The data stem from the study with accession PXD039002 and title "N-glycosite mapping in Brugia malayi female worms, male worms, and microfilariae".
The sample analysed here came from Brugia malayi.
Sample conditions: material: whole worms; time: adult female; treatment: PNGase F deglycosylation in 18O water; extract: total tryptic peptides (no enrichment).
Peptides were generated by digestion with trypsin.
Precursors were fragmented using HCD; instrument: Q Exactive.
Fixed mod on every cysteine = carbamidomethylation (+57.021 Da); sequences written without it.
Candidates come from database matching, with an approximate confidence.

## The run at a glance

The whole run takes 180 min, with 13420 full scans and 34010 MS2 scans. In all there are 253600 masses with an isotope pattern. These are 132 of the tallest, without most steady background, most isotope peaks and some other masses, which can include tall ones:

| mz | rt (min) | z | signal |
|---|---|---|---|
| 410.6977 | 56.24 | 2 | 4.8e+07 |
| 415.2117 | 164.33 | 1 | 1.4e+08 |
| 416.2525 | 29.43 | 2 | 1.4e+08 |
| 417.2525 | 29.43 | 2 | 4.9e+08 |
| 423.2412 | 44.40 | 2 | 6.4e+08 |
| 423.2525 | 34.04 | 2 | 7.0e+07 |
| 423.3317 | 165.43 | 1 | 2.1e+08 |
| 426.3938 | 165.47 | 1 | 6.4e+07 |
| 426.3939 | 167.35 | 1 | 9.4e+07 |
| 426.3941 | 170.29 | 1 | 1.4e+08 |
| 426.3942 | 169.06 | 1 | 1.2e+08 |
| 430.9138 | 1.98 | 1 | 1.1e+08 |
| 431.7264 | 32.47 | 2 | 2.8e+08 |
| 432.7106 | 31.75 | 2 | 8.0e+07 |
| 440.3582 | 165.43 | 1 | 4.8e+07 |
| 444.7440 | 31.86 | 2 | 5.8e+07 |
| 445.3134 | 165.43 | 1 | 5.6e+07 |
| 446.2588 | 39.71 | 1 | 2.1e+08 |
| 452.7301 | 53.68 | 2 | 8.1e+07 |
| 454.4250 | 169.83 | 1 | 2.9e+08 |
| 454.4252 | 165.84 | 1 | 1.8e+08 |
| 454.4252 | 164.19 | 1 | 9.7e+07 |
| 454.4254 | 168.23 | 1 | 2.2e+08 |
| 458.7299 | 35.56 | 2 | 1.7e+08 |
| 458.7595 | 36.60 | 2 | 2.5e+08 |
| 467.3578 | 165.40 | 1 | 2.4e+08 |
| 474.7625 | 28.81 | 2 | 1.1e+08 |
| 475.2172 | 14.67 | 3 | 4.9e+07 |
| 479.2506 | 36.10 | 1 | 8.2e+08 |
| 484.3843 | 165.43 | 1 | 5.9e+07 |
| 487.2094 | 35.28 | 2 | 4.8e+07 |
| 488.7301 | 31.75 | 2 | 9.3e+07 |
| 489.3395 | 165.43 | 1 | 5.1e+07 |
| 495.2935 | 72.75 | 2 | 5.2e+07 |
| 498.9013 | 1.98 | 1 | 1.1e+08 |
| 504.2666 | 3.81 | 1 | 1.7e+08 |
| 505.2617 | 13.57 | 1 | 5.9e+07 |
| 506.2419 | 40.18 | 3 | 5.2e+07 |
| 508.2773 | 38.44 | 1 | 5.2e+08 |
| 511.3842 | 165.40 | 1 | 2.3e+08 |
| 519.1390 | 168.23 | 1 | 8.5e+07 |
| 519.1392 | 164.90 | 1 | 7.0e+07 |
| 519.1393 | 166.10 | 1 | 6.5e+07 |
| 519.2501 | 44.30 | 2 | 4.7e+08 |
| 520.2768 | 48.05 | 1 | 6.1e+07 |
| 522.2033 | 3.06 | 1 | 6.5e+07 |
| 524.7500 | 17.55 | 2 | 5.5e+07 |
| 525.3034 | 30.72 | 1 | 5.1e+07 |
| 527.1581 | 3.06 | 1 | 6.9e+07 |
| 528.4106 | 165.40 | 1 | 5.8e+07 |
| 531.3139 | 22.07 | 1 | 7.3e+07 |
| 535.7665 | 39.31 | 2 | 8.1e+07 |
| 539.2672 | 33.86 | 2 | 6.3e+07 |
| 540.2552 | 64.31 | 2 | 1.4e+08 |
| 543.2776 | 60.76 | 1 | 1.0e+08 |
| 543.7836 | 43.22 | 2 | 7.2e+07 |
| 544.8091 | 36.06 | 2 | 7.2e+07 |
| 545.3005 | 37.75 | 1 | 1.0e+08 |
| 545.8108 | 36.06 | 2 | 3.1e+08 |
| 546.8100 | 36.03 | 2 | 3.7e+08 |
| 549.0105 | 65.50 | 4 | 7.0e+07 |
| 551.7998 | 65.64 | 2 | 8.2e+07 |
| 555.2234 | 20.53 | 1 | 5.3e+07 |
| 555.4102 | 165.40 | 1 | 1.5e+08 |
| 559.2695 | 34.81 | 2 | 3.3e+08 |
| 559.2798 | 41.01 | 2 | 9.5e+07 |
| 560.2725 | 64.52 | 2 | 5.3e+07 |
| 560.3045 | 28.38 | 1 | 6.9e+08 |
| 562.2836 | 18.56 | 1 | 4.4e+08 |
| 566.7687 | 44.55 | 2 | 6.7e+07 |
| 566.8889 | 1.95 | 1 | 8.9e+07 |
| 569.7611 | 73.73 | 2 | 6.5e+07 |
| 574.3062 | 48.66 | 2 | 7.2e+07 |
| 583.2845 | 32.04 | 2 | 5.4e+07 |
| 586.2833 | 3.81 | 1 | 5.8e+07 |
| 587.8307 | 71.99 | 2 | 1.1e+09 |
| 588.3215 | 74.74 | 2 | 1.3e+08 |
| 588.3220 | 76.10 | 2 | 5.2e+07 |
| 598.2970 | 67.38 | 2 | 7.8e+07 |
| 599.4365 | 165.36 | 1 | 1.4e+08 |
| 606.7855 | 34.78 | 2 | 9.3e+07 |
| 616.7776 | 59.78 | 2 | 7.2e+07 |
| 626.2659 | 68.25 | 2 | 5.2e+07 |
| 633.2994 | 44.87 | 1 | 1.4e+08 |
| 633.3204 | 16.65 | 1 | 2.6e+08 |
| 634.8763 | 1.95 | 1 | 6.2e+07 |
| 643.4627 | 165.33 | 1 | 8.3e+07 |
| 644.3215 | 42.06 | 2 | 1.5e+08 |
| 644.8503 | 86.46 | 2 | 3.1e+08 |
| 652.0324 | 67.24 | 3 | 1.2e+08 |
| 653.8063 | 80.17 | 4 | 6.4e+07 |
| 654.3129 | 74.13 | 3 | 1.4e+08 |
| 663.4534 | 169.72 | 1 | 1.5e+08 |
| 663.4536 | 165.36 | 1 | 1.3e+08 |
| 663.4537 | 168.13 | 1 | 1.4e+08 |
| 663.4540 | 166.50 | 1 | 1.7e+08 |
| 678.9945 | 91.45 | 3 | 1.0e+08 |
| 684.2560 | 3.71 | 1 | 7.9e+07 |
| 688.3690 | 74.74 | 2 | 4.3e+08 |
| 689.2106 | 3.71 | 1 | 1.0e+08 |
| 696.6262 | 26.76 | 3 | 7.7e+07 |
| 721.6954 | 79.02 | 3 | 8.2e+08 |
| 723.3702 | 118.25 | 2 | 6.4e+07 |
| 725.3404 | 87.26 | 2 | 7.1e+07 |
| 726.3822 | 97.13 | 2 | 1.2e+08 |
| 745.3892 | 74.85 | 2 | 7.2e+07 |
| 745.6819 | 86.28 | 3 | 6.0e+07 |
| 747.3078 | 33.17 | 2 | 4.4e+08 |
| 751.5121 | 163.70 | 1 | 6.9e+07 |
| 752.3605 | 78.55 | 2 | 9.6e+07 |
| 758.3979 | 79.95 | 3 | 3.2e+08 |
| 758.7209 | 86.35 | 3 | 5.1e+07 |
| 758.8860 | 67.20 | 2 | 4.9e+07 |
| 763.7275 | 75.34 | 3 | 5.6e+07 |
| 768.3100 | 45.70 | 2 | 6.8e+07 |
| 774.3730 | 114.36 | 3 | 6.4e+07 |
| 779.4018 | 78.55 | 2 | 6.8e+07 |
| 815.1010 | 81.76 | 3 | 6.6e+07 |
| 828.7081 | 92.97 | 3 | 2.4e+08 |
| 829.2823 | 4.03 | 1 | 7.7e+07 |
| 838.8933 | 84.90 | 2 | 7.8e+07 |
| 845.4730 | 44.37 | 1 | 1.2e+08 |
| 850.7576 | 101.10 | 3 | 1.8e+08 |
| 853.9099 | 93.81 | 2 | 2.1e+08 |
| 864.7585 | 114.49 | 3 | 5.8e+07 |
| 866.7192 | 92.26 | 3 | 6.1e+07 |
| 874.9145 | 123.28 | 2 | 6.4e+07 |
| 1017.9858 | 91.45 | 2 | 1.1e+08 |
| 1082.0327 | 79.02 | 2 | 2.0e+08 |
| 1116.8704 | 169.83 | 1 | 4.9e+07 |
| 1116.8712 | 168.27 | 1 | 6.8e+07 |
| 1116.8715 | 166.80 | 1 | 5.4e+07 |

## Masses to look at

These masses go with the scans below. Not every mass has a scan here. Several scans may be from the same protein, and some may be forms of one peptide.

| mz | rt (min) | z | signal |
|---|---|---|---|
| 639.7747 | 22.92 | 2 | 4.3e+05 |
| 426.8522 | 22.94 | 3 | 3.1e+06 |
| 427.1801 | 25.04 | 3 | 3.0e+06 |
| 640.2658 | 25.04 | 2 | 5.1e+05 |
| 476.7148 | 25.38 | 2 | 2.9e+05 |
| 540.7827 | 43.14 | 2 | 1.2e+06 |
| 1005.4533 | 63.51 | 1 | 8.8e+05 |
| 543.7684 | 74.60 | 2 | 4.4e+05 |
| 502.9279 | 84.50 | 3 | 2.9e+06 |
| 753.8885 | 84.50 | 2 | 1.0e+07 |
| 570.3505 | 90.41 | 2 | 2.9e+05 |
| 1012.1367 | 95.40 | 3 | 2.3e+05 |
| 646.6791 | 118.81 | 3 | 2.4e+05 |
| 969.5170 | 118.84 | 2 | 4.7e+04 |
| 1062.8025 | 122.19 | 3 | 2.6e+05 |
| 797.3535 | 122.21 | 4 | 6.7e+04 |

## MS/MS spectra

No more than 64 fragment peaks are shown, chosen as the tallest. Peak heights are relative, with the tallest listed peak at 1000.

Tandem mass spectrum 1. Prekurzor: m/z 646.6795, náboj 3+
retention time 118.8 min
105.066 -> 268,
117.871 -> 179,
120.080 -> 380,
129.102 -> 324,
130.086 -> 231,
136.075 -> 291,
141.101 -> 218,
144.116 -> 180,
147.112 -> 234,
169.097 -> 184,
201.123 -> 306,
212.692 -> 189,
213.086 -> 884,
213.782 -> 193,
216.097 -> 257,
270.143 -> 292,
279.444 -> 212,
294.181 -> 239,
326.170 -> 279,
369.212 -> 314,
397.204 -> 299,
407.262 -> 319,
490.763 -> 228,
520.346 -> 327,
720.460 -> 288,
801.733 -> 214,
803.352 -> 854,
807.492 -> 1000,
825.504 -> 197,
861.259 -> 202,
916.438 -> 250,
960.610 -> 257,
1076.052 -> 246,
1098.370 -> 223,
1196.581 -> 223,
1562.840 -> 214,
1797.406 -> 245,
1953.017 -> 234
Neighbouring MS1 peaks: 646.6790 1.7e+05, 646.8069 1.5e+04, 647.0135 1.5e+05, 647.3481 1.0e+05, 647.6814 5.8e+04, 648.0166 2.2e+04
Ranked matches:
- APDLYNELSQSSLIIFK (almost certain)
From: Sugar phosphate phosphatase (Bm3723, A0A0H5S7J4)
Annotated peaks:
105.066 -> 268 n/a,
117.871 -> 179 n/a,
120.080 -> 380 Imm-F,
129.102 -> 324 y1-H2O,
130.086 -> 231 y1-NH3,
136.075 -> 291 Imm-Y,
141.101 -> 218 a2,
144.116 -> 180 n/a,
147.112 -> 234 y1,
169.097 -> 184 b2,
201.123 -> 306 LS internal,
212.692 -> 189 n/a,
213.086 -> 884 PD internal,
213.782 -> 193 n/a,
216.097 -> 257 SQ internal,
270.143 -> 292 n/a,
279.444 -> 212 n/a,
294.181 -> 239 y2,
326.170 -> 279 PDL internal,
369.212 -> 314 a4,
397.204 -> 299 b4,
407.262 -> 319 y3,
490.763 -> 228 n/a,
520.346 -> 327 y4,
720.460 -> 288 y6,
801.733 -> 214 n/a,
803.352 -> 854 b7,
807.492 -> 1000 y7,
825.504 -> 197 n/a,
861.259 -> 202 n/a,
916.438 -> 250 b8,
960.610 -> 257 n/a,
1076.052 -> 246 n/a,
1098.370 -> 223 n/a,
1196.581 -> 223 n/a,
1562.840 -> 214 n/a,
1797.406 -> 245 n/a,
1953.017 -> 234 n/a

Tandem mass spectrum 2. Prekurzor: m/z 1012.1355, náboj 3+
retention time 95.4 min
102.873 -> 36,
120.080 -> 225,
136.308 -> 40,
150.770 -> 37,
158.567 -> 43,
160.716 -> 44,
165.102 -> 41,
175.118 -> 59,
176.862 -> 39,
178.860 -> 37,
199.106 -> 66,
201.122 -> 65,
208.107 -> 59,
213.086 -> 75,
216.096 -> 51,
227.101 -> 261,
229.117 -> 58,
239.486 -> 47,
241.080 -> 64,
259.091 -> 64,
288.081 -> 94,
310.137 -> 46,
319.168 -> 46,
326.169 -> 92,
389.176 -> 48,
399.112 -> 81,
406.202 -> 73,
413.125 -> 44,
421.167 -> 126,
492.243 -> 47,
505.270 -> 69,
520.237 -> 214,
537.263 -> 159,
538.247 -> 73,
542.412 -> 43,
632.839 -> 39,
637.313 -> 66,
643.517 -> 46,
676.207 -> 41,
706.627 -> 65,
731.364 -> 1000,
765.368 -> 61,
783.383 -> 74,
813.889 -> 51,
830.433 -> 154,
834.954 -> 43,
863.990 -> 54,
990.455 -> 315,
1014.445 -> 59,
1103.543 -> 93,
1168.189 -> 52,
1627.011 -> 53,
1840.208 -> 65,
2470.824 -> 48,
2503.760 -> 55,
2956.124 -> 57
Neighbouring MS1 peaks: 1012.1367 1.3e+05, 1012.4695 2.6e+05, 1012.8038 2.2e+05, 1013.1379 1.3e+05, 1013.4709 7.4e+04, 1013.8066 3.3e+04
Ranked matches: no peptide assigned

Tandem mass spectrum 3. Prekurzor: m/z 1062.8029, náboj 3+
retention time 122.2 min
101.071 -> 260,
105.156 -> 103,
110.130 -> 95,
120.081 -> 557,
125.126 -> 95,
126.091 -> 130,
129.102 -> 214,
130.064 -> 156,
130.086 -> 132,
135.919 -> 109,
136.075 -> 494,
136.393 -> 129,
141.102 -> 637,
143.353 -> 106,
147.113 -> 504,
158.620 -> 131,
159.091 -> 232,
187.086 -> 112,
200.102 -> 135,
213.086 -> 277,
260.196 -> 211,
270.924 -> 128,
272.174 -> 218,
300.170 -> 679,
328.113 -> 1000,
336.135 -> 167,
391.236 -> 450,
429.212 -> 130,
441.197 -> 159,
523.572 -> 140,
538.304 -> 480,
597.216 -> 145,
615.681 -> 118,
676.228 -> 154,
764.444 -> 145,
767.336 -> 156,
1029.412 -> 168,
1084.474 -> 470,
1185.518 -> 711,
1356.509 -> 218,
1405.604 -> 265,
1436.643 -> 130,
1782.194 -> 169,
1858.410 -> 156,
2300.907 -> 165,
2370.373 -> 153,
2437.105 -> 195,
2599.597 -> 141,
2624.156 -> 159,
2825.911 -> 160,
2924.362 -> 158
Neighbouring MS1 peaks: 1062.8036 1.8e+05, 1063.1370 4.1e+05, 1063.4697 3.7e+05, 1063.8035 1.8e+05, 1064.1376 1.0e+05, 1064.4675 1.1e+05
Ranked matches:
- LWEEDSGPDPDDLLAQGYTDDQGMFMLK (highly likely)
From: Bm4711 (bma-ttr-45, A0A0J9XZR7)
Annotated peaks:
101.071 -> 260 Imm-Q,
105.156 -> 103 n/a,
110.130 -> 95 n/a,
120.081 -> 557 Imm-F,
125.126 -> 95 n/a,
126.091 -> 130 n/a,
129.102 -> 214 y1-H2O,
130.064 -> 156 n/a,
130.086 -> 132 y1-NH3,
135.919 -> 109 n/a,
136.075 -> 494 Imm-Y,
136.393 -> 129 n/a,
141.102 -> 637 n/a,
143.353 -> 106 n/a,
147.113 -> 504 y1,
158.620 -> 131 n/a,
159.091 -> 232 Imm-W,
187.086 -> 112 n/a,
200.102 -> 135 AQ internal,
213.086 -> 277 PD internal,
260.196 -> 211 y2,
270.924 -> 128 n/a,
272.174 -> 218 a2,
300.170 -> 679 b2,
328.113 -> 1000 DPD internal,
336.135 -> 167 GMF internal,
391.236 -> 450 y3,
429.212 -> 130 b3,
441.197 -> 159 PDDL internal,
523.572 -> 140 n/a,
538.304 -> 480 y4,
597.216 -> 145 n/a,
615.681 -> 118 n/a,
676.228 -> 154 n/a,
764.444 -> 145 n/a,
767.336 -> 156 y13(2+),
1029.412 -> 168 b9,
1084.474 -> 470 y9,
1185.518 -> 711 y10,
1356.509 -> 218 b12,
1405.604 -> 265 y12,
1436.643 -> 130 n/a,
1782.194 -> 169 n/a,
1858.410 -> 156 n/a,
2300.907 -> 165 n/a,
2370.373 -> 153 n/a,
2437.105 -> 195 n/a,
2599.597 -> 141 n/a,
2624.156 -> 159 n/a,
2825.911 -> 160 n/a,
2924.362 -> 158 n/a

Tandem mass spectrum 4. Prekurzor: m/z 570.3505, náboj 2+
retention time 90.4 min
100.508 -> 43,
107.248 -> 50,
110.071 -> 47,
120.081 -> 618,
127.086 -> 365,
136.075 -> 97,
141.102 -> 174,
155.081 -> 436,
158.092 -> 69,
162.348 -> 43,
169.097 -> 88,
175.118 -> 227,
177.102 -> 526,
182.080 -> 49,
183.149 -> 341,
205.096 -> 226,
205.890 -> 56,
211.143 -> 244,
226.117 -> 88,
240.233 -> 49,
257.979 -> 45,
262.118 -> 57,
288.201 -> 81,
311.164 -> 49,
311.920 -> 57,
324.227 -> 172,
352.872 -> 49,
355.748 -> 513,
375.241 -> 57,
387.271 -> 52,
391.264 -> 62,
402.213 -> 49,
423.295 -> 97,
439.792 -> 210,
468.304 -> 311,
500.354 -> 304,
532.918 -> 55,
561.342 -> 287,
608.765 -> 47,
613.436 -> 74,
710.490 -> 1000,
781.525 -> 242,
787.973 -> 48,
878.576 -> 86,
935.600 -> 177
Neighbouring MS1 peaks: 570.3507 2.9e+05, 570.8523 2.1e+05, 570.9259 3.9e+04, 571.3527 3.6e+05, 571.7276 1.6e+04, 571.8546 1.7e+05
Ranked matches:
- GFGPAPILVLR (almost certain)
From: Sugar phosphate phosphatase (Bm3723, A0A0H5S7J4)
Annotated peaks:
100.508 -> 43 n/a,
107.248 -> 50 n/a,
110.071 -> 47 n/a,
120.081 -> 618 Imm-F,
127.086 -> 365 GP-CO internal,
136.075 -> 97 n/a,
141.102 -> 174 PA-CO internal,
155.081 -> 436 GP internal,
158.092 -> 69 y1-NH3,
162.348 -> 43 n/a,
169.097 -> 88 PA internal,
175.118 -> 227 y1,
177.102 -> 526 a2,
182.080 -> 49 n/a,
183.149 -> 341 PI-CO internal,
205.096 -> 226 b2,
205.890 -> 56 n/a,
211.143 -> 244 PI internal,
226.117 -> 88 GPA internal,
240.233 -> 49 n/a,
257.979 -> 45 n/a,
262.118 -> 57 b3,
288.201 -> 81 y2,
311.164 -> 49 n/a,
311.920 -> 57 n/a,
324.227 -> 172 PIL internal,
352.872 -> 49 n/a,
355.748 -> 513 y6(2+),
375.241 -> 57 n/a,
387.271 -> 52 y3,
391.264 -> 62 y7(2+),
402.213 -> 49 n/a,
423.295 -> 97 PILV internal,
439.792 -> 210 y8(2+),
468.304 -> 311 y9(2+),
500.354 -> 304 y4,
532.918 -> 55 n/a,
561.342 -> 287 prec-H2O(2+),
608.765 -> 47 n/a,
613.436 -> 74 y5,
710.490 -> 1000 y6,
781.525 -> 242 y7,
787.973 -> 48 n/a,
878.576 -> 86 y8,
935.600 -> 177 y9

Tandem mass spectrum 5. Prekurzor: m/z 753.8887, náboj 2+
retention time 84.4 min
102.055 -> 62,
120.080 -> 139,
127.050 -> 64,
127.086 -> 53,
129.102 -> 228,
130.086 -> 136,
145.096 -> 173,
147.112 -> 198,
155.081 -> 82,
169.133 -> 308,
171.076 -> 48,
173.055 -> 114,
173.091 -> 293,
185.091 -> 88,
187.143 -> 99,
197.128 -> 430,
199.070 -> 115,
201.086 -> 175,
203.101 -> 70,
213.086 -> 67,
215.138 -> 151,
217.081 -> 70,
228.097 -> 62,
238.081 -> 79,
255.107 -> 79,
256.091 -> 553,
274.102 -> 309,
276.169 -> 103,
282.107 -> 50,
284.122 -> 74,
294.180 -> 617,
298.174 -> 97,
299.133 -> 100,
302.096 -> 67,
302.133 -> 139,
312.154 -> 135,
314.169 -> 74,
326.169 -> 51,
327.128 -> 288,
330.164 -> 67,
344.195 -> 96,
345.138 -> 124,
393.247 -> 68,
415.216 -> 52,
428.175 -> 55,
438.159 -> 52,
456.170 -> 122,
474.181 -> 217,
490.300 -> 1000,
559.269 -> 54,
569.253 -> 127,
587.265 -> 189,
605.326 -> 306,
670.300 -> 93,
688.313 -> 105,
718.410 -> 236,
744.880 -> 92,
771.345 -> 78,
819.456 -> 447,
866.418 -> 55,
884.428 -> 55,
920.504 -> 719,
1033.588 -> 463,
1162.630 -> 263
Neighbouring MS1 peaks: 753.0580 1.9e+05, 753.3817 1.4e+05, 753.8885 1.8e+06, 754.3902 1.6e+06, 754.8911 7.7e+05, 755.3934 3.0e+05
Ranked matches:
- GDTAELTTIDPVFK (almost certain)
From: Bm4711 (bma-ttr-45, A0A0J9XZR7)
Annotated peaks:
102.055 -> 62 Imm-E,
120.080 -> 139 Imm-F,
127.050 -> 64 n/a,
127.086 -> 53 n/a,
129.102 -> 228 y1-H2O,
130.086 -> 136 y1-NH3,
145.096 -> 173 TA-CO internal,
147.112 -> 198 y1,
155.081 -> 82 TA-H2O internal,
169.133 -> 308 PV-CO internal,
171.076 -> 48 n/a,
173.055 -> 114 b2,
173.091 -> 293 TA internal,
185.091 -> 88 DP-CO internal,
187.143 -> 99 LT-CO internal,
197.128 -> 430 PV internal,
199.070 -> 115 DT-H2O internal,
201.086 -> 175 AE internal,
203.101 -> 70 TT internal,
213.086 -> 67 DP internal,
215.138 -> 151 LT internal,
217.081 -> 70 DT internal,
228.097 -> 62 n/a,
238.081 -> 79 n/a,
255.107 -> 79 n/a,
256.091 -> 553 b3-H2O,
274.102 -> 309 b3,
276.169 -> 103 y2-H2O,
282.107 -> 50 n/a,
284.122 -> 74 TAE-H2O internal,
294.180 -> 617 y2,
298.174 -> 97 n/a,
299.133 -> 100 n/a,
302.096 -> 67 n/a,
302.133 -> 139 TAE internal,
312.154 -> 135 DPV internal,
314.169 -> 74 AEL internal,
326.169 -> 51 IDP internal,
327.128 -> 288 b4-H2O,
330.164 -> 67 TID internal,
344.195 -> 96 PVF internal,
345.138 -> 124 b4,
393.247 -> 68 y3,
415.216 -> 52 TAEL internal,
428.175 -> 55 n/a,
438.159 -> 52 n/a,
456.170 -> 122 b5-H2O,
474.181 -> 217 b5,
490.300 -> 1000 y4,
559.269 -> 54 a6,
569.253 -> 127 b6-H2O,
587.265 -> 189 b6,
605.326 -> 306 y5,
670.300 -> 93 b7-H2O,
688.313 -> 105 b7,
718.410 -> 236 y6,
744.880 -> 92 prec-H2O(2+),
771.345 -> 78 b8-H2O,
819.456 -> 447 y7,
866.418 -> 55 n/a,
884.428 -> 55 b9-H2O,
920.504 -> 719 y8,
1033.588 -> 463 y9,
1162.630 -> 263 y10

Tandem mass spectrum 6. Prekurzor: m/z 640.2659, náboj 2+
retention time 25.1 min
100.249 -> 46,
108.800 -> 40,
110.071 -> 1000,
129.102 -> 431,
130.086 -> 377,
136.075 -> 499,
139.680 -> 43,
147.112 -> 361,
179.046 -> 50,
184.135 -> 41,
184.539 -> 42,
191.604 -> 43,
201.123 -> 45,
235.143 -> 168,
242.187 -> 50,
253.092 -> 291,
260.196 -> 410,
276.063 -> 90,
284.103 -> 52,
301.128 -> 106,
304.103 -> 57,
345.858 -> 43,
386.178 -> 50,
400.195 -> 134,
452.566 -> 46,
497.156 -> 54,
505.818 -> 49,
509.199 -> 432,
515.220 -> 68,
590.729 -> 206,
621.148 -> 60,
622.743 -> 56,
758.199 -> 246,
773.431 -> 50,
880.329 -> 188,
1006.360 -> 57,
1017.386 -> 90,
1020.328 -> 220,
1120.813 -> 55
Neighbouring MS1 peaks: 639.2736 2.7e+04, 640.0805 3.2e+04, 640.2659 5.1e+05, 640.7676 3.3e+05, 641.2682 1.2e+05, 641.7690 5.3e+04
Ranked matches:
- VYHDCDDN[+0.9840]LK (almost certain)
From: Bm4711 (bma-ttr-45, A0A0J9XZR7)
Annotated peaks:
100.249 -> 46 n/a,
108.800 -> 40 n/a,
110.071 -> 1000 Imm-H,
129.102 -> 431 y1-H2O,
130.086 -> 377 y1-NH3,
136.075 -> 499 Imm-Y,
139.680 -> 43 n/a,
147.112 -> 361 y1,
179.046 -> 50 n/a,
184.135 -> 41 n/a,
184.539 -> 42 n/a,
191.604 -> 43 n/a,
201.123 -> 45 n/a,
235.143 -> 168 a2,
242.187 -> 50 y2-H2O,
253.092 -> 291 HD internal,
260.196 -> 410 y2,
276.063 -> 90 DC internal,
284.103 -> 52 n/a,
301.128 -> 106 YH internal,
304.103 -> 57 n/a,
345.858 -> 43 n/a,
386.178 -> 50 n/a,
400.195 -> 134 b3,
452.566 -> 46 n/a,
497.156 -> 54 n/a,
505.818 -> 49 n/a,
509.199 -> 432 y8(2+),
515.220 -> 68 b4,
590.729 -> 206 y9(2+),
621.148 -> 60 n/a,
622.743 -> 56 n/a,
758.199 -> 246 n/a,
773.431 -> 50 n/a,
880.329 -> 188 y7,
1006.360 -> 57 n/a,
1017.386 -> 90 y8,
1020.328 -> 220 b8,
1120.813 -> 55 n/a

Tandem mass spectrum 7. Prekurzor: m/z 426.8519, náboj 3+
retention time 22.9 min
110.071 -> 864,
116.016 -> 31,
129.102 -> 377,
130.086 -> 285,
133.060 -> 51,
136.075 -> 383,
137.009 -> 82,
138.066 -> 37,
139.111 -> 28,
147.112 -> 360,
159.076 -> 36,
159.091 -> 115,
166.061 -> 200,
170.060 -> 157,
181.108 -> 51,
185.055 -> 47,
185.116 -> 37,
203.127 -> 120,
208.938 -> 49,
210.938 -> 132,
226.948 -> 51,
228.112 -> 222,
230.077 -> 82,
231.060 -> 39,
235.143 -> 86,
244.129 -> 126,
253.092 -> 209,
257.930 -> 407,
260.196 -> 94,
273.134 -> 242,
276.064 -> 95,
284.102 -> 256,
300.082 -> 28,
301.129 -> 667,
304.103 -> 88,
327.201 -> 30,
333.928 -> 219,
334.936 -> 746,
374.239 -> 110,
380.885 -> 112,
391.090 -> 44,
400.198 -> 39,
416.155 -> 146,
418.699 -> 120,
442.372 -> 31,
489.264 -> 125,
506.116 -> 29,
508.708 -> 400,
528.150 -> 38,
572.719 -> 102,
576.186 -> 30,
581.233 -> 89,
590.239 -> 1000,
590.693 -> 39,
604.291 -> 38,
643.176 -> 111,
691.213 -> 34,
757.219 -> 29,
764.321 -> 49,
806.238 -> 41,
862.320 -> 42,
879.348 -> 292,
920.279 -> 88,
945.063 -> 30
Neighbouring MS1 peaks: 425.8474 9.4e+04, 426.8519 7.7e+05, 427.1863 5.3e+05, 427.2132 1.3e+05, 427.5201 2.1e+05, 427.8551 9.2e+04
Relative to scan 6, this peptide measures about 0.98 Da lighter. The peaks in common include that scan's b3, y1 and y2. Shifted by that mass, divided by the ion's charge: scan 6's y7 to 879.35, y8(2+) to 508.71, y9(2+) to 590.24.
Ranked matches:
- VYHDCDDNLK (almost certain)
From: Bm4711 (bma-ttr-45, A0A0J9XZR7)
Annotated peaks:
110.071 -> 864 Imm-H,
116.016 -> 31 n/a,
129.102 -> 377 y1-H2O,
130.086 -> 285 y1-NH3,
133.060 -> 51 n/a,
136.075 -> 383 Imm-Y,
137.009 -> 82 n/a,
138.066 -> 37 n/a,
139.111 -> 28 n/a,
147.112 -> 360 y1,
159.076 -> 36 n/a,
159.091 -> 115 n/a,
166.061 -> 200 n/a,
170.060 -> 157 n/a,
181.108 -> 51 n/a,
185.055 -> 47 n/a,
185.116 -> 37 n/a,
203.127 -> 120 n/a,
208.938 -> 49 n/a,
210.938 -> 132 n/a,
226.948 -> 51 n/a,
228.112 -> 222 n/a,
230.077 -> 82 DN internal,
231.060 -> 39 DD internal,
235.143 -> 86 a2,
244.129 -> 126 n/a,
253.092 -> 209 HD internal,
257.930 -> 407 n/a,
260.196 -> 94 y2,
273.134 -> 242 YH-CO internal,
276.064 -> 95 DC internal,
284.102 -> 256 n/a,
300.082 -> 28 n/a,
301.129 -> 667 YH internal,
304.103 -> 88 n/a,
327.201 -> 30 n/a,
333.928 -> 219 n/a,
334.936 -> 746 n/a,
374.239 -> 110 y3,
380.885 -> 112 n/a,
391.090 -> 44 DCD internal,
400.198 -> 39 b3,
416.155 -> 146 YHD internal,
418.699 -> 120 n/a,
442.372 -> 31 n/a,
489.264 -> 125 y4,
506.116 -> 29 DCDD internal,
508.708 -> 400 y8(2+),
528.150 -> 38 HDCD internal,
572.719 -> 102 n/a,
576.186 -> 30 YHDC internal,
581.233 -> 89 y9-H2O(2+),
590.239 -> 1000 y9(2+),
590.693 -> 39 n/a,
604.291 -> 38 y5,
643.176 -> 111 n/a,
691.213 -> 34 n/a,
757.219 -> 29 n/a,
764.321 -> 49 y6,
806.238 -> 41 n/a,
862.320 -> 42 y7-NH3,
879.348 -> 292 y7,
920.279 -> 88 n/a,
945.063 -> 30 n/a

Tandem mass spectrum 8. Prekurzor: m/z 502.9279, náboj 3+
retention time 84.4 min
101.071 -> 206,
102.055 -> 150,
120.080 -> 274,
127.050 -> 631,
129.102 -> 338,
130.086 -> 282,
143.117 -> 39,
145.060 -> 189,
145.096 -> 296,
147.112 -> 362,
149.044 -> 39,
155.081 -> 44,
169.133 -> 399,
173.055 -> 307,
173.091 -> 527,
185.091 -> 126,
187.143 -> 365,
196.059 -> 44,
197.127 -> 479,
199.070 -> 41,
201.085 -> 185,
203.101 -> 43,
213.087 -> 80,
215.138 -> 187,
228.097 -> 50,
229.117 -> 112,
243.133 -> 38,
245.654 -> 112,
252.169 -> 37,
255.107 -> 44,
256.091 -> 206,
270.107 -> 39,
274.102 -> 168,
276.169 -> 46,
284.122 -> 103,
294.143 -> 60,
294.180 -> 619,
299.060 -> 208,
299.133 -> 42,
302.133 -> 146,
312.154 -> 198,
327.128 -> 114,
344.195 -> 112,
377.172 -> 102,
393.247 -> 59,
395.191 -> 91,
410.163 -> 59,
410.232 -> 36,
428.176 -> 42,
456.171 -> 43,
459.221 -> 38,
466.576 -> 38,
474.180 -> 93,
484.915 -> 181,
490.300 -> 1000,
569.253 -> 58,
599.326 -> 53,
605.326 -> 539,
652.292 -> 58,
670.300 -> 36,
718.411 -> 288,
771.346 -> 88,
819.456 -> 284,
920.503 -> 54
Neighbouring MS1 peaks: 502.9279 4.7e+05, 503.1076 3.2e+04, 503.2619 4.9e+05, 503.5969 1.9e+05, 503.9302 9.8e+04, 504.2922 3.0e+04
Same neutral mass as scan 5, at another charge and at about the same time. The peaks in common include that scan's y1, y2, y3, y4, y5, y6, y7 and y8.
Ranked matches:
- GDTAELTTIDPVFK (almost certain)
From: Bm4711 (bma-ttr-45, A0A0J9XZR7)
Annotated peaks:
101.071 -> 206 n/a,
102.055 -> 150 Imm-E,
120.080 -> 274 Imm-F,
127.050 -> 631 n/a,
129.102 -> 338 y1-H2O,
130.086 -> 282 y1-NH3,
143.117 -> 39 n/a,
145.060 -> 189 a2,
145.096 -> 296 TA-CO internal,
147.112 -> 362 y1,
149.044 -> 39 n/a,
155.081 -> 44 TA-H2O internal,
169.133 -> 399 n/a,
173.055 -> 307 b2,
173.091 -> 527 TA internal,
185.091 -> 126 DP-CO internal,
187.143 -> 365 LT-CO internal,
196.059 -> 44 n/a,
197.127 -> 479 y3(2+),
199.070 -> 41 n/a,
201.085 -> 185 AE internal,
203.101 -> 43 TT internal,
213.087 -> 80 DP internal,
215.138 -> 187 LT internal,
228.097 -> 50 n/a,
229.117 -> 112 ID internal,
243.133 -> 38 EL internal,
245.654 -> 112 y4(2+),
252.169 -> 37 n/a,
255.107 -> 44 n/a,
256.091 -> 206 b3-H2O,
270.107 -> 39 n/a,
274.102 -> 168 b3,
276.169 -> 46 y2-H2O,
284.122 -> 103 TAE-H2O internal,
294.143 -> 60 n/a,
294.180 -> 619 y2,
299.060 -> 208 n/a,
299.133 -> 42 n/a,
302.133 -> 146 TAE internal,
312.154 -> 198 DPV internal,
327.128 -> 114 b4-H2O,
344.195 -> 112 PVF internal,
377.172 -> 102 n/a,
393.247 -> 59 y3,
395.191 -> 91 n/a,
410.163 -> 59 n/a,
410.232 -> 36 y7(2+),
428.176 -> 42 n/a,
456.171 -> 43 b5-H2O,
459.221 -> 38 DPVF internal,
466.576 -> 38 n/a,
474.180 -> 93 b5,
484.915 -> 181 n/a,
490.300 -> 1000 y4,
569.253 -> 58 b6-H2O,
599.326 -> 53 n/a,
605.326 -> 539 y5,
652.292 -> 58 n/a,
670.300 -> 36 b7-H2O,
718.411 -> 288 y6,
771.346 -> 88 b8-H2O,
819.456 -> 284 y7,
920.503 -> 54 y8

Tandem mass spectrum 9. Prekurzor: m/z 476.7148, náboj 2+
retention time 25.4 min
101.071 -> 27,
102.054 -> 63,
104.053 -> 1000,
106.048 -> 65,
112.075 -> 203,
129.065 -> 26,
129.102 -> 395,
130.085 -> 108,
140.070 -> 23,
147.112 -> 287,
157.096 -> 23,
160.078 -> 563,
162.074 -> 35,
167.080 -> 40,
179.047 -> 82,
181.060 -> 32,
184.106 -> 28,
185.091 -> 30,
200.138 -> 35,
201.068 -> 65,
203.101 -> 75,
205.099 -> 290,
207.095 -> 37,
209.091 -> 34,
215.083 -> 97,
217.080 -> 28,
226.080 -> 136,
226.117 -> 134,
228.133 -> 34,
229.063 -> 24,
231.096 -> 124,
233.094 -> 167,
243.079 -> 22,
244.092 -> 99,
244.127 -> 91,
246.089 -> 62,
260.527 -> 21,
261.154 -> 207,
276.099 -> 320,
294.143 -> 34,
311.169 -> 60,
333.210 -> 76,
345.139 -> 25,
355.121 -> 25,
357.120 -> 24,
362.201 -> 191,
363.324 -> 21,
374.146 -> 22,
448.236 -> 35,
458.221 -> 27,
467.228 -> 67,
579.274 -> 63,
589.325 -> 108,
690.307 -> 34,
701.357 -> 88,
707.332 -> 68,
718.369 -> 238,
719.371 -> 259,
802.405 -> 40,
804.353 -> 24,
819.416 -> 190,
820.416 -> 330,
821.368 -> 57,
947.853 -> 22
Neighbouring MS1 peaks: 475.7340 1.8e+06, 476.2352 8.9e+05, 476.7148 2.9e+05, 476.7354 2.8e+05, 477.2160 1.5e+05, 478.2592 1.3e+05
Ranked matches:
- MNQMDSVK (almost certain)
From: BMA-VPS-2 (Bma-vps-2, A0A4E9F9S1)
Annotated peaks:
101.071 -> 27 Imm-Q,
102.054 -> 63 n/a,
104.053 -> 1000 Imm-M,
106.048 -> 65 n/a,
112.075 -> 203 n/a,
129.065 -> 26 n/a,
129.102 -> 395 y1-H2O,
130.085 -> 108 y1-NH3,
140.070 -> 23 n/a,
147.112 -> 287 y1,
157.096 -> 23 n/a,
160.078 -> 563 n/a,
162.074 -> 35 n/a,
167.080 -> 40 n/a,
179.047 -> 82 n/a,
181.060 -> 32 n/a,
184.106 -> 28 n/a,
185.091 -> 30 n/a,
200.138 -> 35 n/a,
201.068 -> 65 n/a,
203.101 -> 75 n/a,
205.099 -> 290 n/a,
207.095 -> 37 n/a,
209.091 -> 34 n/a,
215.083 -> 97 n/a,
217.080 -> 28 n/a,
226.080 -> 136 n/a,
226.117 -> 134 n/a,
228.133 -> 34 n/a,
229.063 -> 24 b2-NH3,
231.096 -> 124 n/a,
233.094 -> 167 n/a,
243.079 -> 22 n/a,
244.092 -> 99 n/a,
244.127 -> 91 n/a,
246.089 -> 62 b2,
260.527 -> 21 n/a,
261.154 -> 207 n/a,
276.099 -> 320 n/a,
294.143 -> 34 n/a,
311.169 -> 60 n/a,
333.210 -> 76 y3,
345.139 -> 25 n/a,
355.121 -> 25 n/a,
357.120 -> 24 b3-NH3,
362.201 -> 191 n/a,
363.324 -> 21 n/a,
374.146 -> 22 b3,
448.236 -> 35 y4,
458.221 -> 27 n/a,
467.228 -> 67 n/a,
579.274 -> 63 y5,
589.325 -> 108 n/a,
690.307 -> 34 y6-NH3,
701.357 -> 88 n/a,
707.332 -> 68 y6,
718.369 -> 238 n/a,
719.371 -> 259 n/a,
802.405 -> 40 n/a,
804.353 -> 24 y7-NH3,
819.416 -> 190 n/a,
820.416 -> 330 n/a,
821.368 -> 57 y7,
947.853 -> 22 n/a

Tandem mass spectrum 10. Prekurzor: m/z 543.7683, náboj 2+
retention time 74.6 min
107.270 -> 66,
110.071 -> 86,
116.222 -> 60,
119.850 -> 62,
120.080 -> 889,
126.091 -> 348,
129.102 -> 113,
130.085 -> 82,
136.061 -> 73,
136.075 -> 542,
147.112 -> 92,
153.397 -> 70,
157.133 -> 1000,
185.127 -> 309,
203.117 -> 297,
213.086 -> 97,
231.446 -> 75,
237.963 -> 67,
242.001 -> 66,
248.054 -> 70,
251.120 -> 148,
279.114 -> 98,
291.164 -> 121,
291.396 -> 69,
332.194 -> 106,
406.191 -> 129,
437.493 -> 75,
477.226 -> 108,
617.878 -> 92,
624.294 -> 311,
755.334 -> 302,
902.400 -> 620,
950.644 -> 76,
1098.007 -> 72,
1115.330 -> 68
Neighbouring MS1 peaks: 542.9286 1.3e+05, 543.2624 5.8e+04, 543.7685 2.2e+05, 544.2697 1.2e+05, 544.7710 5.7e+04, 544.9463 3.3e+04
Ranked matches:
- AIFMFADGSK (almost certain)
From: Mesoderm development candidate, putative (Bm1_54655, A8QG55)
Annotated peaks:
107.270 -> 66 n/a,
110.071 -> 86 n/a,
116.222 -> 60 n/a,
119.850 -> 62 n/a,
120.080 -> 889 Imm-F,
126.091 -> 348 n/a,
129.102 -> 113 y1-H2O,
130.085 -> 82 y1-NH3,
136.061 -> 73 n/a,
136.075 -> 542 n/a,
147.112 -> 92 y1,
153.397 -> 70 n/a,
157.133 -> 1000 a2,
185.127 -> 309 b2,
203.117 -> 297 n/a,
213.086 -> 97 n/a,
231.446 -> 75 n/a,
237.963 -> 67 n/a,
242.001 -> 66 n/a,
248.054 -> 70 n/a,
251.120 -> 148 FM-CO internal,
279.114 -> 98 FM internal,
291.164 -> 121 y3,
291.396 -> 69 n/a,
332.194 -> 106 b3,
406.191 -> 129 y4,
437.493 -> 75 n/a,
477.226 -> 108 y5,
617.878 -> 92 n/a,
624.294 -> 311 y6,
755.334 -> 302 y7,
902.400 -> 620 y8,
950.644 -> 76 n/a,
1098.007 -> 72 n/a,
1115.330 -> 68 n/a

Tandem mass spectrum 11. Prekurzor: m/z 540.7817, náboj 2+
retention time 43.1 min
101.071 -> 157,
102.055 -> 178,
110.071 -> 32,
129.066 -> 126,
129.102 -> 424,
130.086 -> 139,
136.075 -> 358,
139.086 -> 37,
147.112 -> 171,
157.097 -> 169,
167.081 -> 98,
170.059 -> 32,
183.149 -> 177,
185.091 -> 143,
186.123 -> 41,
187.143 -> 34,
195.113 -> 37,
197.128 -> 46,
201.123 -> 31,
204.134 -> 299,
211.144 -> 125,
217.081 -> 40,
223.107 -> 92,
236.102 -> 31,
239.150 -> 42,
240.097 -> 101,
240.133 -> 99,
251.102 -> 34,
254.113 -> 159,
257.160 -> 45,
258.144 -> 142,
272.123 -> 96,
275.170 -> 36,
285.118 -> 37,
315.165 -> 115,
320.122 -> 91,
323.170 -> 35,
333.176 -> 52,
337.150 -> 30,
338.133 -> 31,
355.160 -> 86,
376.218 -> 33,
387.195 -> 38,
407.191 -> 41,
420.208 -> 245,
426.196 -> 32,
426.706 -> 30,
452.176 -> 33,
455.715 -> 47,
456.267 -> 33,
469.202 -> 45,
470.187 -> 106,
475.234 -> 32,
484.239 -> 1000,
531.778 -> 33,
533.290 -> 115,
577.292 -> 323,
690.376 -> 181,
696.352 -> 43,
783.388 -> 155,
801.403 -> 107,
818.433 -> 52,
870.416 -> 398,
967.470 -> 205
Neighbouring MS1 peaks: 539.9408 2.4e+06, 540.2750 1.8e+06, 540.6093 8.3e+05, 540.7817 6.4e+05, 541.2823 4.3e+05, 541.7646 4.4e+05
Ranked matches:
- IPSSYISEGK (almost certain)
From: Bm4711 (bma-ttr-45, A0A0J9XZR7)
Annotated peaks:
101.071 -> 157 n/a,
102.055 -> 178 Imm-E,
110.071 -> 32 n/a,
129.066 -> 126 n/a,
129.102 -> 424 y1-H2O,
130.086 -> 139 y1-NH3,
136.075 -> 358 Imm-Y,
139.086 -> 37 n/a,
147.112 -> 171 y1,
157.097 -> 169 PS-CO internal,
167.081 -> 98 PS-H2O internal,
170.059 -> 32 n/a,
183.149 -> 177 a2,
185.091 -> 143 PS internal,
186.123 -> 41 y2-H2O,
187.143 -> 34 n/a,
195.113 -> 37 n/a,
197.128 -> 46 n/a,
201.123 -> 31 IS internal,
204.134 -> 299 y2,
211.144 -> 125 b2,
217.081 -> 40 SE internal,
223.107 -> 92 SY-CO internal,
236.102 -> 31 n/a,
239.150 -> 42 n/a,
240.097 -> 101 n/a,
240.133 -> 99 n/a,
251.102 -> 34 SY internal,
254.113 -> 159 PSS-H2O internal,
257.160 -> 45 n/a,
258.144 -> 142 y5-H2O(2+),
272.123 -> 96 PSS internal,
275.170 -> 36 n/a,
285.118 -> 37 n/a,
315.165 -> 115 y3-H2O,
320.122 -> 91 SSY-H2O internal,
323.170 -> 35 n/a,
333.176 -> 52 y3,
337.150 -> 30 n/a,
338.133 -> 31 SSY internal,
355.160 -> 86 n/a,
376.218 -> 33 n/a,
387.195 -> 38 n/a,
407.191 -> 41 n/a,
420.208 -> 245 y4,
426.196 -> 32 n/a,
426.706 -> 30 y8-H2O(2+),
452.176 -> 33 n/a,
455.715 -> 47 n/a,
456.267 -> 33 n/a,
469.202 -> 45 n/a,
470.187 -> 106 n/a,
475.234 -> 32 y9-H2O(2+),
484.239 -> 1000 y9(2+),
531.778 -> 33 prec-H2O(2+),
533.290 -> 115 y5,
577.292 -> 323 n/a,
690.376 -> 181 n/a,
696.352 -> 43 y6,
783.388 -> 155 y7,
801.403 -> 107 n/a,
818.433 -> 52 n/a,
870.416 -> 398 y8,
967.470 -> 205 y9
Another precursor seems to contribute: QKDDLAEQLSNTQK/3 at m/z 539.94, with b2 = 257.16, y2 = 275.17, y3 = 376.22, y5 = 577.29, y6 = 690.38, y7 = 818.43

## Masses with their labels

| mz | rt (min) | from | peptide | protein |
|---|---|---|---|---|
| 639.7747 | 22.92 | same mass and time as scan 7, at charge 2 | VYHDCDDNLK | bma-ttr-45 |
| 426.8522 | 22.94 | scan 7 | VYHDCDDNLK | bma-ttr-45 |
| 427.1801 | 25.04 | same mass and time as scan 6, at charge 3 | VYHDCDDN[+0.9840]LK | bma-ttr-45 |
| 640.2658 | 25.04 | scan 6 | VYHDCDDN[+0.9840]LK | bma-ttr-45 |
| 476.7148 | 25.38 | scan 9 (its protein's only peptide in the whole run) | MNQMDSVK | Bma-vps-2 (rests on one peptide) |
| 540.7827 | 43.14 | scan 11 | IPSSYISEGK | bma-ttr-45 |
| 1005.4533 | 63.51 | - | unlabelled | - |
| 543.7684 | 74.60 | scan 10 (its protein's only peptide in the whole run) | AIFMFADGSK | Mesoderm development candidate, putative (A8QG55) (rests on one peptide) |
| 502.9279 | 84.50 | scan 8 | GDTAELTTIDPVFK | bma-ttr-45 |
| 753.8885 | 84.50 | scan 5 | GDTAELTTIDPVFK | bma-ttr-45 |
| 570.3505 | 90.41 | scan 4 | GFGPAPILVLR | Sugar phosphate phosphatase (A0A0H5S7J4) |
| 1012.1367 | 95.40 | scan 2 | unlabelled | - |
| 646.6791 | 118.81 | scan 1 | APDLYNELSQSSLIIFK | Sugar phosphate phosphatase (A0A0H5S7J4) |
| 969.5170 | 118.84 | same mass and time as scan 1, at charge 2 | APDLYNELSQSSLIIFK | Sugar phosphate phosphatase (A0A0H5S7J4) |
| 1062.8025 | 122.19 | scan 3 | LWEEDSGPDPDDLLAQGYTDDQGMFMLK | bma-ttr-45 |
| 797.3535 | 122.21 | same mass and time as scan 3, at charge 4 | LWEEDSGPDPDDLLAQGYTDDQGMFMLK | bma-ttr-45 |

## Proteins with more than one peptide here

- Scans 1 and 4: 2 peptides of Sugar phosphate phosphatase (Bm3723, A0A0H5S7J4). These scans cover residues 338-354 and 380-390 of its 431 residues.
- Scans 3, 5, 6, 7, 8 and 11: 4 peptides of Bm4711 (bma-ttr-45, A0A0J9XZR7). These scans cover residues 58-109 and 119-128 of its 155 residues.